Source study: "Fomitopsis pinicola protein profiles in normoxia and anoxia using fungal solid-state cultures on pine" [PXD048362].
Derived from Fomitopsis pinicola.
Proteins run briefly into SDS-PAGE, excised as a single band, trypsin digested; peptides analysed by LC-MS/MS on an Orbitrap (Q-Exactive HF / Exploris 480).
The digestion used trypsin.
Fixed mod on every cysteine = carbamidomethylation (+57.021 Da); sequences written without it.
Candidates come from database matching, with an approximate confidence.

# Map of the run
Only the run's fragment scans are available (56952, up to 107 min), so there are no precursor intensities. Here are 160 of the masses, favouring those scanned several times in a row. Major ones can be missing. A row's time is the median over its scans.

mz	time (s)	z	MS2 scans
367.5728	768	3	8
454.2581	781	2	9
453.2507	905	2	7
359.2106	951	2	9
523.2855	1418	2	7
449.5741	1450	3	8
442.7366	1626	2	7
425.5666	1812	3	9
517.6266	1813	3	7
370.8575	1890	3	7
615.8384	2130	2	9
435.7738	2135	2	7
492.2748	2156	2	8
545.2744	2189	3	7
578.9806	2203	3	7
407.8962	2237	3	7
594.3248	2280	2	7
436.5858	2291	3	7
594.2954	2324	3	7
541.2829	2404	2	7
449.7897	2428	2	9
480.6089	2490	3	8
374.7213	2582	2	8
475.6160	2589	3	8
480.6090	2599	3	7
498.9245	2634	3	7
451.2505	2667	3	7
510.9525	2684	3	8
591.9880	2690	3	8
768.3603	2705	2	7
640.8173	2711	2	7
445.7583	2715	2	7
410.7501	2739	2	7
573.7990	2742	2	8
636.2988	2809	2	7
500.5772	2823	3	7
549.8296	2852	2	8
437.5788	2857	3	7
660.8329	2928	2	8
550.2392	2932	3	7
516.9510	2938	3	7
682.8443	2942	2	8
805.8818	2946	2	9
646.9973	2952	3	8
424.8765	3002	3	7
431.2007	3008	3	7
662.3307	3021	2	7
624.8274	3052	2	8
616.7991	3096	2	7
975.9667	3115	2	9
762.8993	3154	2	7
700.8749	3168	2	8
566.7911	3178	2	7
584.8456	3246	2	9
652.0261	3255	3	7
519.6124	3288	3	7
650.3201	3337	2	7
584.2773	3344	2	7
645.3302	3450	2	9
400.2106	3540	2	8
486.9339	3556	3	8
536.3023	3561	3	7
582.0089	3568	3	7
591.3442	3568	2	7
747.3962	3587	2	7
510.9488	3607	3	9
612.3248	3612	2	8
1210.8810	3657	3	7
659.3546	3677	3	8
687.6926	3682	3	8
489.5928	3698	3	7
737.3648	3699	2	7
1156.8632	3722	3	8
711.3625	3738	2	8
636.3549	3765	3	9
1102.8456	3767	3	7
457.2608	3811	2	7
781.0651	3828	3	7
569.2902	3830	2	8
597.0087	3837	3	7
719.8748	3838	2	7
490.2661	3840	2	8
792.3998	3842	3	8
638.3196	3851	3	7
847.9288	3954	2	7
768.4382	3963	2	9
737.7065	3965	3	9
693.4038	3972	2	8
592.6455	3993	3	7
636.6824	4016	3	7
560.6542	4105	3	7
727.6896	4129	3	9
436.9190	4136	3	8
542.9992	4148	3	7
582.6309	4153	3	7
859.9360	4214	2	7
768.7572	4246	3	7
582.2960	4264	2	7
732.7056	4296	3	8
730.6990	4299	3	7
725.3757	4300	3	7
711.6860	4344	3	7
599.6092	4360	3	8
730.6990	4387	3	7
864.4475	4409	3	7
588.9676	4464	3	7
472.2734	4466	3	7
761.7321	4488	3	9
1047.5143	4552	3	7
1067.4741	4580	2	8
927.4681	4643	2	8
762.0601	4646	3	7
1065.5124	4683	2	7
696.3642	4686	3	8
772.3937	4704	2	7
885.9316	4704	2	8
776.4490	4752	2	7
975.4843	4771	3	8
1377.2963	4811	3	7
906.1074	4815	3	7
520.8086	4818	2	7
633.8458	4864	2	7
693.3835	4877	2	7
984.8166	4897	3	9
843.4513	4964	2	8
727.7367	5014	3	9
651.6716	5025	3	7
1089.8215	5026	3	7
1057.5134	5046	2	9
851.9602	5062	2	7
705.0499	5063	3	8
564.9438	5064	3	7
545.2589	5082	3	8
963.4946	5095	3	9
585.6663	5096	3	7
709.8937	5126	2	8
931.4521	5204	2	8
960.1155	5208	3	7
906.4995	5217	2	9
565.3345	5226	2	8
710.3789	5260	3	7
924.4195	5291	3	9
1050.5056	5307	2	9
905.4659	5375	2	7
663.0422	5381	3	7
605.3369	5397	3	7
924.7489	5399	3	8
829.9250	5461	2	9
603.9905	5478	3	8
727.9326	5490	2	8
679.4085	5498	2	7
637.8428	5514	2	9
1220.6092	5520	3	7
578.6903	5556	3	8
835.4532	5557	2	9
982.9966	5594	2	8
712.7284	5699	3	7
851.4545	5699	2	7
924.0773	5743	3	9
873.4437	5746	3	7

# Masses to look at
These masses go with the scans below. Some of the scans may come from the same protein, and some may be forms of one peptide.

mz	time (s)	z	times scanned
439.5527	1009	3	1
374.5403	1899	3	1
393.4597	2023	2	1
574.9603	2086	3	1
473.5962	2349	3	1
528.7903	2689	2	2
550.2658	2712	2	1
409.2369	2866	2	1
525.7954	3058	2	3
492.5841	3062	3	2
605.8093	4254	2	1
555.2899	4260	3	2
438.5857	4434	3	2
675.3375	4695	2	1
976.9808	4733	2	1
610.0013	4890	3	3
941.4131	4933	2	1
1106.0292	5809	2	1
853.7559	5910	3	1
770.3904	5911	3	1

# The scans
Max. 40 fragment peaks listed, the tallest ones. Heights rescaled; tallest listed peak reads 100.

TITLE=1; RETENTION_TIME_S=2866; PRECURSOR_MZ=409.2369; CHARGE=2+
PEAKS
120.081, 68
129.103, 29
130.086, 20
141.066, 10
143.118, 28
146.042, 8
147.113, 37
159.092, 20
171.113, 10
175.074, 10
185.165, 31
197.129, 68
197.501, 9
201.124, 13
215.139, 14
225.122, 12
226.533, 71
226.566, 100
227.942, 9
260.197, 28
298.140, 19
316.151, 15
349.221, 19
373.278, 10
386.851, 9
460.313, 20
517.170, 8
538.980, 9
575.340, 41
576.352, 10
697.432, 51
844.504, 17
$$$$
Interpreted peaks: {"575.340": "y5", "147.113": "y1", "129.103": "y1-H2O", "260.197": "y2", "130.086": "y1-NH3", "460.313": "y4", "298.140": "internal-LDS-H2O", "316.151": "internal-LDS", "215.139": "a2", "225.122": "b2-H2O", "373.278": "y3"}
Candidates:
1. ELDSLLK (90%)
Source protein: Glucosidase 2 subunit beta (FOMPIDRAFT_1142619, S8EF42, Fomitopsis schrenkii)

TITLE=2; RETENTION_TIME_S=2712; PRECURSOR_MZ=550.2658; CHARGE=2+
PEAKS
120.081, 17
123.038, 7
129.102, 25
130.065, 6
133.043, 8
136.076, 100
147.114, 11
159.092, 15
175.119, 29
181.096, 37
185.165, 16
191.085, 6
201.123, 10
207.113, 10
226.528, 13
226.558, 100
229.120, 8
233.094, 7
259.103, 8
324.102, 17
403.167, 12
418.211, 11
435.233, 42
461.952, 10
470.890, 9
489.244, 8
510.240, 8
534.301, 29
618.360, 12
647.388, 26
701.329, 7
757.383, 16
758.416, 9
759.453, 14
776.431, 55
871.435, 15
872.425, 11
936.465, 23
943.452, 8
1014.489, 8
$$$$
Interpreted peaks: {"136.076": "immonium Y", "776.431": "y6", "435.233": "y3", "175.119": "y1", "534.301": "y4", "647.388": "y5", "936.465": "y7", "324.102": "b2", "403.167": "internal-CEL", "418.211": "y3-NH3", "758.416": "y6-H2O", "133.043": "immonium C(cam)"}
Candidates:
1. YCELVPYR (99%)
Source protein: Delta(14)-sterol reductase ERG24 (FOMPIDRAFT_1111610, S8EIY5, Fomitopsis schrenkii)

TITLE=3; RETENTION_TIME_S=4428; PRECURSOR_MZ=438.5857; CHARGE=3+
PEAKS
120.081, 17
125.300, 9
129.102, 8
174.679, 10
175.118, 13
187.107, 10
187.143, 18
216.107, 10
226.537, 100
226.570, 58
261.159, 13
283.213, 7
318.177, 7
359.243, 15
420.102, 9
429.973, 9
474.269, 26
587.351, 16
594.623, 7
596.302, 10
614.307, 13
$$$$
Interpreted peaks: {"474.269": "y4", "587.351": "y5", "359.243": "y3", "175.118": "y1", "614.307": "b6", "596.302": "b6-H2O"}
Candidates:
1. EKALGDILDALR (90%)
Source protein: Glucosidase 2 subunit beta (FOMPIDRAFT_1142619, S8EF42, Fomitopsis schrenkii)

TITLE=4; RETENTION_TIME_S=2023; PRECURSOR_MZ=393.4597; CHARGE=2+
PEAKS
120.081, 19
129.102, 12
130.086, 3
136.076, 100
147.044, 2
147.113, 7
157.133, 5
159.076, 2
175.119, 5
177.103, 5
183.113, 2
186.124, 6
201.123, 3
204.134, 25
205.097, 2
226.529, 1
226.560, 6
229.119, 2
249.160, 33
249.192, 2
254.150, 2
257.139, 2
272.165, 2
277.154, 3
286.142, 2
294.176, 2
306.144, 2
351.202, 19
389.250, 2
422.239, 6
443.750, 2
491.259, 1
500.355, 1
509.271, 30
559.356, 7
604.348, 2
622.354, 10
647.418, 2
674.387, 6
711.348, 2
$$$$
Interpreted peaks: no assignments
Candidates: unassigned

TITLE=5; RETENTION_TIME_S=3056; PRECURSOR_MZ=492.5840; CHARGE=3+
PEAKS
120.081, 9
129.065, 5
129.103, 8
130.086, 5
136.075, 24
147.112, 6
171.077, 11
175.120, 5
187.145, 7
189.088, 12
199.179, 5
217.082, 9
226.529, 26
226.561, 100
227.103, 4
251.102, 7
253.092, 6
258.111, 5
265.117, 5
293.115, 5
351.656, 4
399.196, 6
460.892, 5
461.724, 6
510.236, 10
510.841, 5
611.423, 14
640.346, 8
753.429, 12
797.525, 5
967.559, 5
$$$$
Interpreted peaks: {"136.075": "immonium Y", "189.088": "a2", "753.429": "y6", "510.236": "y4-NH3", "217.082": "b2", "640.346": "y5", "129.103": "y1-H2O", "399.196": "y3", "147.112": "y1", "967.559": "y8", "130.086": "y1-NH3"}
Candidates:
1. TDYETLLIQHDK (99%)
Source protein: Glucosidase 2 subunit beta (FOMPIDRAFT_1142619, S8EF42, Fomitopsis schrenkii)

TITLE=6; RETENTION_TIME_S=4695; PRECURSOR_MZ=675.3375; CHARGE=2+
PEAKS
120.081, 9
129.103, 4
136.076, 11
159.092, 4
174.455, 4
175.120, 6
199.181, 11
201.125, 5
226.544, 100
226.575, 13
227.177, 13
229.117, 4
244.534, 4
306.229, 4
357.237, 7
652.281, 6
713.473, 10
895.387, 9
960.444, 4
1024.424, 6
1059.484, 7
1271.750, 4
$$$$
Interpreted peaks: {"227.177": "b2", "199.181": "a2", "895.387": "y7", "175.120": "y1", "1024.424": "y8", "652.281": "y5", "159.092": "immonium W"}
Candidates:
1. LLVEGWWGM(ox)SR (99%)
Source protein: Delta(14)-sterol reductase ERG24 (FOMPIDRAFT_1111610, S8EIY5, Fomitopsis schrenkii)

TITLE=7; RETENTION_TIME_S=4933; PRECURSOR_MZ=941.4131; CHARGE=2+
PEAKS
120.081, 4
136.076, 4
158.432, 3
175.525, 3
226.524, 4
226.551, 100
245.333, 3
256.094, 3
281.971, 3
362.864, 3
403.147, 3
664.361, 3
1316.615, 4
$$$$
Interpreted peaks: {"136.076": "immonium Y", "1316.615": "y11", "120.081": "immonium F", "403.147": "b4", "256.094": "b3-H2O", "664.361": "y6"}
Candidates:
1. DTGEYTYEVCLFGEAK (60%)
Source protein: Glucosidase 2 subunit beta (FOMPIDRAFT_1142619, S8EF42, Fomitopsis schrenkii), if the peptide is right

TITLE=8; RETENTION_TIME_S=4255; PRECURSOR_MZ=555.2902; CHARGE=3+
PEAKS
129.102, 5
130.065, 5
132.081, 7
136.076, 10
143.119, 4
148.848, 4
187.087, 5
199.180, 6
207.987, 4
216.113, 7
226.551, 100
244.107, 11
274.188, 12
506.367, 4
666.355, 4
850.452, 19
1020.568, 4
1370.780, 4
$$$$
Interpreted peaks: {"850.452": "y7", "274.188": "y2", "244.107": "b2", "216.113": "a2", "1020.568": "y9"}
Candidates:
1. GWESLAGLPHINDVR (90%)
Source protein: Glucosidase 2 subunit beta (FOMPIDRAFT_1142619, S8EF42, Fomitopsis schrenkii)

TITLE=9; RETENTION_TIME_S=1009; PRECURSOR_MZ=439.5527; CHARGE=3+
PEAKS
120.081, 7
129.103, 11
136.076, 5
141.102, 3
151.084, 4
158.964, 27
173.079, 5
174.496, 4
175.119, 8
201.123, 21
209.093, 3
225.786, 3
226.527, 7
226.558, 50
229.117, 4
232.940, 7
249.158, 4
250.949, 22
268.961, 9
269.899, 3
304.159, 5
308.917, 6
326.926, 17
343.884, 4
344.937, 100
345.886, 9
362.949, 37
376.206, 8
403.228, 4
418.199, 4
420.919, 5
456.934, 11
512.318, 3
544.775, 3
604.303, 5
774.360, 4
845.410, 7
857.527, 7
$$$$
Interpreted peaks: {"201.123": "a2", "175.119": "y1", "845.410": "y7", "304.159": "y2", "403.228": "y3", "774.360": "y6", "229.117": "b2", "544.775": "y9++"}
Candidates:
1. DLDKAQNEVER (90%)
Source protein: Glucosidase 2 subunit beta (FOMPIDRAFT_1142619, S8EF42, Fomitopsis schrenkii)

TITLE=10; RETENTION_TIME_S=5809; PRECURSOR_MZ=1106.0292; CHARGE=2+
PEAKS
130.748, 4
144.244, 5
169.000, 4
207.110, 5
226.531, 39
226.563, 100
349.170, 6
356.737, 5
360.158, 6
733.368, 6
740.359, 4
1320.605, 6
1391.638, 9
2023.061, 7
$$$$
Interpreted peaks: {"1391.638": "y14", "1320.605": "y13", "733.368": "y7", "349.170": "y3"}
Candidates:
1. TVLMDLFAEAGNTDVEGVDSK (60%)
Source protein: Hydroxymethylglutaryl-CoA synthase (FOMPIDRAFT_1022626, S8EIB0, Fomitopsis schrenkii), if the peptide is right

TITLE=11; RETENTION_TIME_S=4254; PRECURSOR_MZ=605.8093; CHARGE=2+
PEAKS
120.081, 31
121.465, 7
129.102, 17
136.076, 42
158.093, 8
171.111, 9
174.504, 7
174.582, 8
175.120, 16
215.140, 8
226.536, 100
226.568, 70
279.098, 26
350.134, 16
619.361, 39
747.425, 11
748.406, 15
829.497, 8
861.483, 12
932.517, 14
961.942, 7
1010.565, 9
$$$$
Interpreted peaks: {"136.076": "immonium Y", "619.361": "y5", "120.081": "immonium F", "279.098": "b2", "350.134": "b3", "175.120": "y1", "748.406": "y6", "932.517": "y8", "861.483": "y7", "158.093": "y1-NH3"}
Candidates:
1. YDALEPFISR (99%)
Source protein: Superoxide dismutase (FOMPIDRAFT_1025222, S8F5D8, Fomitopsis schrenkii)

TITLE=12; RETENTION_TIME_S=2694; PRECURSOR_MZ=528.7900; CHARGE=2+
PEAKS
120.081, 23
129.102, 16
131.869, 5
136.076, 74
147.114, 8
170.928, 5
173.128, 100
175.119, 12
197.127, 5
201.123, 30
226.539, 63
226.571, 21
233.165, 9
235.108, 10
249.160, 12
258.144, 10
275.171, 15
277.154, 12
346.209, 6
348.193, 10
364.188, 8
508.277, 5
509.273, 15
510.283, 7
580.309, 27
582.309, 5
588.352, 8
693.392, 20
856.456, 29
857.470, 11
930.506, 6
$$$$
Interpreted peaks: {"173.128": "a2", "136.076": "immonium Y", "201.123": "b2", "856.456": "y7", "580.309": "y5", "693.392": "y6", "129.102": "y1-H2O", "509.273": "y4", "275.171": "y2", "249.160": "internal-LY-CO", "277.154": "internal-LY", "235.108": "internal-AY", "258.144": "y2-NH3", "348.193": "internal-YLA", "364.188": "b3", "147.114": "y1", "346.209": "y3"}
Candidates:
1. SLYLAYAQK (99%)
Source protein: Glucosidase 2 subunit beta (FOMPIDRAFT_1142619, S8EF42, Fomitopsis schrenkii)

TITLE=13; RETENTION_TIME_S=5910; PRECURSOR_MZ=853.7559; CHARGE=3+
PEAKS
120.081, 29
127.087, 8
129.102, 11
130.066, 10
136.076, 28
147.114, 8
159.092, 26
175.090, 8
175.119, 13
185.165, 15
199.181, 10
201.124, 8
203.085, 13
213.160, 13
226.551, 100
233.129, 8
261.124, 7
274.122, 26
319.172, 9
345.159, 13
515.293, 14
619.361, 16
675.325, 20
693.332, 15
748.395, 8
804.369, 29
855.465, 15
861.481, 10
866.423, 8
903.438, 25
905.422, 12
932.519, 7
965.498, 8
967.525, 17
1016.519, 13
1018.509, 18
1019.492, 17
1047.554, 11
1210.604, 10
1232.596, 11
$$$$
Against scan 11, the neutral mass is about 1348.64 Da heavier. Shared peaks include that scan's y1, y5, y6, y7 and y8.
Interpreted peaks: {"120.081": "immonium F", "136.076": "immonium Y", "675.325": "b12++", "1018.509": "b9", "1019.492": "b18++", "619.361": "y5", "693.332": "b6", "175.119": "y1", "905.422": "b8", "1047.554": "y9", "861.481": "y7", "1210.604": "y10", "748.395": "y6", "932.519": "y8"}
Candidates:
1. (ac)-SGQHQLPDLPYAYDALEPFISR (99%)
Source protein: Superoxide dismutase (FOMPIDRAFT_1025222, S8F5D8, Fomitopsis schrenkii)
Apparently also in the isolation window: AMAAPGVETVEATVSELVECPVSGR [z=3] - b2 203.085, b3 274.122, y3 319.172, b4 345.159, y5 515.293, y7 804.369, y8 903.438, y9 1016.519, y11 1232.596

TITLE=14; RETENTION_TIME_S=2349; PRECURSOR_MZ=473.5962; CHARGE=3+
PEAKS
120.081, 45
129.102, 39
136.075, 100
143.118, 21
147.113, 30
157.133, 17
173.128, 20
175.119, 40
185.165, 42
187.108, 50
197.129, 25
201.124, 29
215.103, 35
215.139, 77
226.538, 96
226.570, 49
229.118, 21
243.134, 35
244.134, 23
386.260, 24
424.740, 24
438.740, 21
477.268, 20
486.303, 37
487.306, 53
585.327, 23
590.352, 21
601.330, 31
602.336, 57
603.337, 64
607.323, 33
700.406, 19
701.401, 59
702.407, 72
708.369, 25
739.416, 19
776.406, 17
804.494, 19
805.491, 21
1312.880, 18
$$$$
Interpreted peaks: {"129.102": "y1-H2O", "147.113": "y1", "201.124": "a2", "229.118": "b2", "590.352": "y5", "477.268": "y4"}
Candidates:
1. IDVGTETIIDKSK (90%)
Source protein: Hydroxymethylglutaryl-CoA synthase (FOMPIDRAFT_1022626, S8EIB0, Fomitopsis schrenkii)

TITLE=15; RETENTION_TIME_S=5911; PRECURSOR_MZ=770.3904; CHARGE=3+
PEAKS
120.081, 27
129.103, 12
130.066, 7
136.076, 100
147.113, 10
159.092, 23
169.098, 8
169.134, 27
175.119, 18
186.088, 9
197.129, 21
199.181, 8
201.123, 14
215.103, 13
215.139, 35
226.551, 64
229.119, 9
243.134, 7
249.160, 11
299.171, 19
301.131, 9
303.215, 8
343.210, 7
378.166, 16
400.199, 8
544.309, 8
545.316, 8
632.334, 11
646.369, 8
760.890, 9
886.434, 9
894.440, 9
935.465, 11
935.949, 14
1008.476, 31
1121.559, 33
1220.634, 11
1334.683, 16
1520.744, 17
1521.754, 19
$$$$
Interpreted peaks: {"136.076": "immonium Y", "1121.559": "y9", "1008.476": "y8", "120.081": "immonium F", "159.092": "immonium W", "299.171": "internal-LNA", "1521.754": "y12 M+1", "175.119": "y1", "1520.744": "y12", "1334.683": "y11", "378.166": "b3", "215.103": "b2", "632.334": "y5", "1220.634": "y10", "301.131": "internal-WN", "186.088": "internal-NA", "760.890": "y12++", "894.440": "y7", "303.215": "y2", "400.199": "internal-WNV"}
Candidates:
1. VDYLNAIWNVINFDEAEKR (99%)
Source protein: Superoxide dismutase (FOMPIDRAFT_1025222, S8F5D8, Fomitopsis schrenkii)

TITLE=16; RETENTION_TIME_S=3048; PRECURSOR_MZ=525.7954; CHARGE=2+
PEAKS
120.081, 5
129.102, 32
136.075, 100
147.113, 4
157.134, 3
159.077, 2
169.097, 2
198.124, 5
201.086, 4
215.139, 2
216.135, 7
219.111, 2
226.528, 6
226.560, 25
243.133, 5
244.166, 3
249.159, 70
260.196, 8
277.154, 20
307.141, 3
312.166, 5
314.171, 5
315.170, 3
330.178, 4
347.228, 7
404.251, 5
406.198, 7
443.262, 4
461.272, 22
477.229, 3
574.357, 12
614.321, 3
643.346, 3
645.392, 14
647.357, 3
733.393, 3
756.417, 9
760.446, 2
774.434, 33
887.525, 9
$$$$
Interpreted peaks: {"136.075": "immonium Y", "249.159": "a2", "774.434": "y8", "461.272": "y5", "277.154": "b2", "645.392": "y7", "574.357": "y6", "756.417": "y8-H2O", "887.525": "y9", "260.196": "y2", "406.198": "b3", "216.135": "internal-SK", "347.228": "y3", "243.133": "internal-LE", "314.171": "internal-LEA", "198.124": "internal-SK-H2O", "404.251": "y4", "443.262": "y5-H2O", "201.086": "internal-EA", "330.178": "internal-GGSK", "477.229": "b4", "215.139": "internal-LE-CO"}
Candidates:
1. YLEAIGGSKL (99%)
Source protein: Superoxide dismutase (FOMPIDRAFT_1025222, S8F5D8, Fomitopsis schrenkii)

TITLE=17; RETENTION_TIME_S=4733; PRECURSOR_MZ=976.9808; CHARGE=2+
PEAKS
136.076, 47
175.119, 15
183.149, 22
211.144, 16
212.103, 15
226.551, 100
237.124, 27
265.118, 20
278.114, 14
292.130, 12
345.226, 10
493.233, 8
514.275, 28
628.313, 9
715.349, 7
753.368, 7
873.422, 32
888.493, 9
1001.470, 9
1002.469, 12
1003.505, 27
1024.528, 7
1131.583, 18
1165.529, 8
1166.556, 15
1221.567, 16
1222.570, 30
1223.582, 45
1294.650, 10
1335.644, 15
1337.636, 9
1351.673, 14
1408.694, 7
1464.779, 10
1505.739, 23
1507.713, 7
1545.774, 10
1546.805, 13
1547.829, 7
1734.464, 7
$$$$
Interpreted peaks: {"136.076": "immonium Y", "1003.505": "y9", "1505.739": "y13", "1131.583": "y10", "175.119": "y1", "345.226": "y3", "1294.650": "y11", "888.493": "y8", "1408.694": "y12", "753.368": "y13++"}
Candidates:
1. LGYNPNYQDMAVLEAVR (99%)
Source protein: Glucosidase 2 subunit beta (FOMPIDRAFT_1142619, S8EF42, Fomitopsis schrenkii)

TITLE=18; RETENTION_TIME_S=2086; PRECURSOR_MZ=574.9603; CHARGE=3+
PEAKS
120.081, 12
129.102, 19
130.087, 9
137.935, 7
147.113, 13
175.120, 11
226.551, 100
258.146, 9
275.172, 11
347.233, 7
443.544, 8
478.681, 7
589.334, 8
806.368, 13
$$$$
Interpreted peaks: {"129.102": "y1-H2O", "806.368": "b7", "147.113": "y1", "275.172": "y2", "130.087": "y1-NH3", "258.146": "y2-NH3", "589.334": "y5"}
Candidates:
1. KAYQDAENTLNSIQK (90%)
Source protein: Glucosidase 2 subunit beta (FOMPIDRAFT_1142619, S8EF42, Fomitopsis schrenkii)

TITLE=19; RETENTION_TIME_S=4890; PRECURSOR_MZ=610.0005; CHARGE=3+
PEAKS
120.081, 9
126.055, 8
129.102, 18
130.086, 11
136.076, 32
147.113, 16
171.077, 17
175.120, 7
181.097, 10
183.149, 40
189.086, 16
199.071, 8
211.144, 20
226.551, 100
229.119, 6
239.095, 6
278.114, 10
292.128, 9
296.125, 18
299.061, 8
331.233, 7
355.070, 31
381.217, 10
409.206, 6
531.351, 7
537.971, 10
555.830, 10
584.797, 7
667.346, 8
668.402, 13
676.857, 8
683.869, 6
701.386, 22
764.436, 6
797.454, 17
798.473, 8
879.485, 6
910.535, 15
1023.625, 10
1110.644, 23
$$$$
Interpreted peaks: {"136.076": "immonium Y", "1110.644": "y10", "701.386": "y12++", "296.125": "b3-H2O", "129.102": "y1-H2O", "797.454": "y7", "189.086": "a2", "147.113": "y1", "910.535": "y8", "668.402": "y6", "130.086": "y1-NH3", "555.830": "y10++", "1023.625": "y9", "199.071": "b2-H2O", "531.351": "y5", "331.233": "y3", "409.206": "b4-H2O"}
Candidates:
1. ESPLYQSLIEHSLALK (99%)
Source protein: Glucosidase 2 subunit beta (FOMPIDRAFT_1142619, S8EF42, Fomitopsis schrenkii)

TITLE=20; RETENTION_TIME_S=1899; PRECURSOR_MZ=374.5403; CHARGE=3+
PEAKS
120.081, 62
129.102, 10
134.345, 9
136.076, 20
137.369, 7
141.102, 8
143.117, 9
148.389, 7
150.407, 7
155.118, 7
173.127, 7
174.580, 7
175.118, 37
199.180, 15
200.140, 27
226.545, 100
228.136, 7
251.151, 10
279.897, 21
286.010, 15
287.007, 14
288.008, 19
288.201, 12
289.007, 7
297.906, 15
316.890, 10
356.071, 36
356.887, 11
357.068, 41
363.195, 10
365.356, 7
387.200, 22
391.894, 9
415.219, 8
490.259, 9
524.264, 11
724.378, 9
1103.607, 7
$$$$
Interpreted peaks: {"175.118": "y1", "200.140": "a2", "387.200": "y3", "524.264": "y4", "724.378": "y6", "228.136": "b2"}
Candidates:
1. NIGLSIHPDR (80%)
Source protein: Protein arginine N-methyltransferase (FOMPIDRAFT_1111331, S8G5Z6, Fomitopsis schrenkii), if the peptide is right

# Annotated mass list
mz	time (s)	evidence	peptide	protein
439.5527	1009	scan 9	DLDKAQNEVER	Glucosidase 2 subunit beta (S8EF42)
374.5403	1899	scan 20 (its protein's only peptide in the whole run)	NIGLSIHPDR (uncertain)	Protein arginine N-methyltransferase (S8G5Z6), if the peptide is right (rests on one peptide)
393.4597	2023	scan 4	unlabelled	-
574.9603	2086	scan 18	KAYQDAENTLNSIQK	Glucosidase 2 subunit beta (S8EF42)
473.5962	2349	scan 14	IDVGTETIIDKSK	Hydroxymethylglutaryl-CoA synthase (S8EIB0)
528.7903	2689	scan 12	SLYLAYAQK	Glucosidase 2 subunit beta (S8EF42)
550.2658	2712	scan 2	YCELVPYR	Delta(14)-sterol reductase ERG24 (S8EIY5)
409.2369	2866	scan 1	ELDSLLK	Glucosidase 2 subunit beta (S8EF42)
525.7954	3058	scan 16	YLEAIGGSKL	Superoxide dismutase (S8F5D8)
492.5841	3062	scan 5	TDYETLLIQHDK	Glucosidase 2 subunit beta (S8EF42)
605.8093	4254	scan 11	YDALEPFISR	Superoxide dismutase (S8F5D8)
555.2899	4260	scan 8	GWESLAGLPHINDVR	Glucosidase 2 subunit beta (S8EF42)
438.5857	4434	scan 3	EKALGDILDALR	Glucosidase 2 subunit beta (S8EF42)
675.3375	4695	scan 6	LLVEGWWGM(ox)SR	Delta(14)-sterol reductase ERG24 (S8EIY5)
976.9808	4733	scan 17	LGYNPNYQDMAVLEAVR	Glucosidase 2 subunit beta (S8EF42)
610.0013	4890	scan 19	ESPLYQSLIEHSLALK	Glucosidase 2 subunit beta (S8EF42)
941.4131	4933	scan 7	DTGEYTYEVCLFGEAK (uncertain)	Glucosidase 2 subunit beta (S8EF42), if the peptide is right
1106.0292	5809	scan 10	TVLMDLFAEAGNTDVEGVDSK (uncertain)	Hydroxymethylglutaryl-CoA synthase (S8EIB0), if the peptide is right
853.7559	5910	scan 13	(ac)-SGQHQLPDLPYAYDALEPFISR	Superoxide dismutase (S8F5D8)
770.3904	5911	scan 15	VDYLNAIWNVINFDEAEKR	Superoxide dismutase (S8F5D8)

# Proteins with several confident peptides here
- Scans 1, 3, 5, 8, 9, 12, 17, 18 and 19: 9 peptides of Glucosidase 2 subunit beta (FOMPIDRAFT_1142619, S8EF42, Fomitopsis schrenkii). These scans cover residues 145-153, 199-214, 227-270, 303-321 and 380-405 of its 541 residues. Scan 7 may belong here too.
- Scans 2 and 6: 2 peptides of Delta(14)-sterol reductase ERG24 (FOMPIDRAFT_1111610, S8EIY5, Fomitopsis schrenkii). These scans cover residues 357-367 and 425-432 of its 438 residues.
- Scans 11, 13, 15 and 16: 4 peptides of Superoxide dismutase (FOMPIDRAFT_1025222, S8F5D8, Fomitopsis schrenkii). These scans cover residues 2-23 and 178-206 of its 206 residues.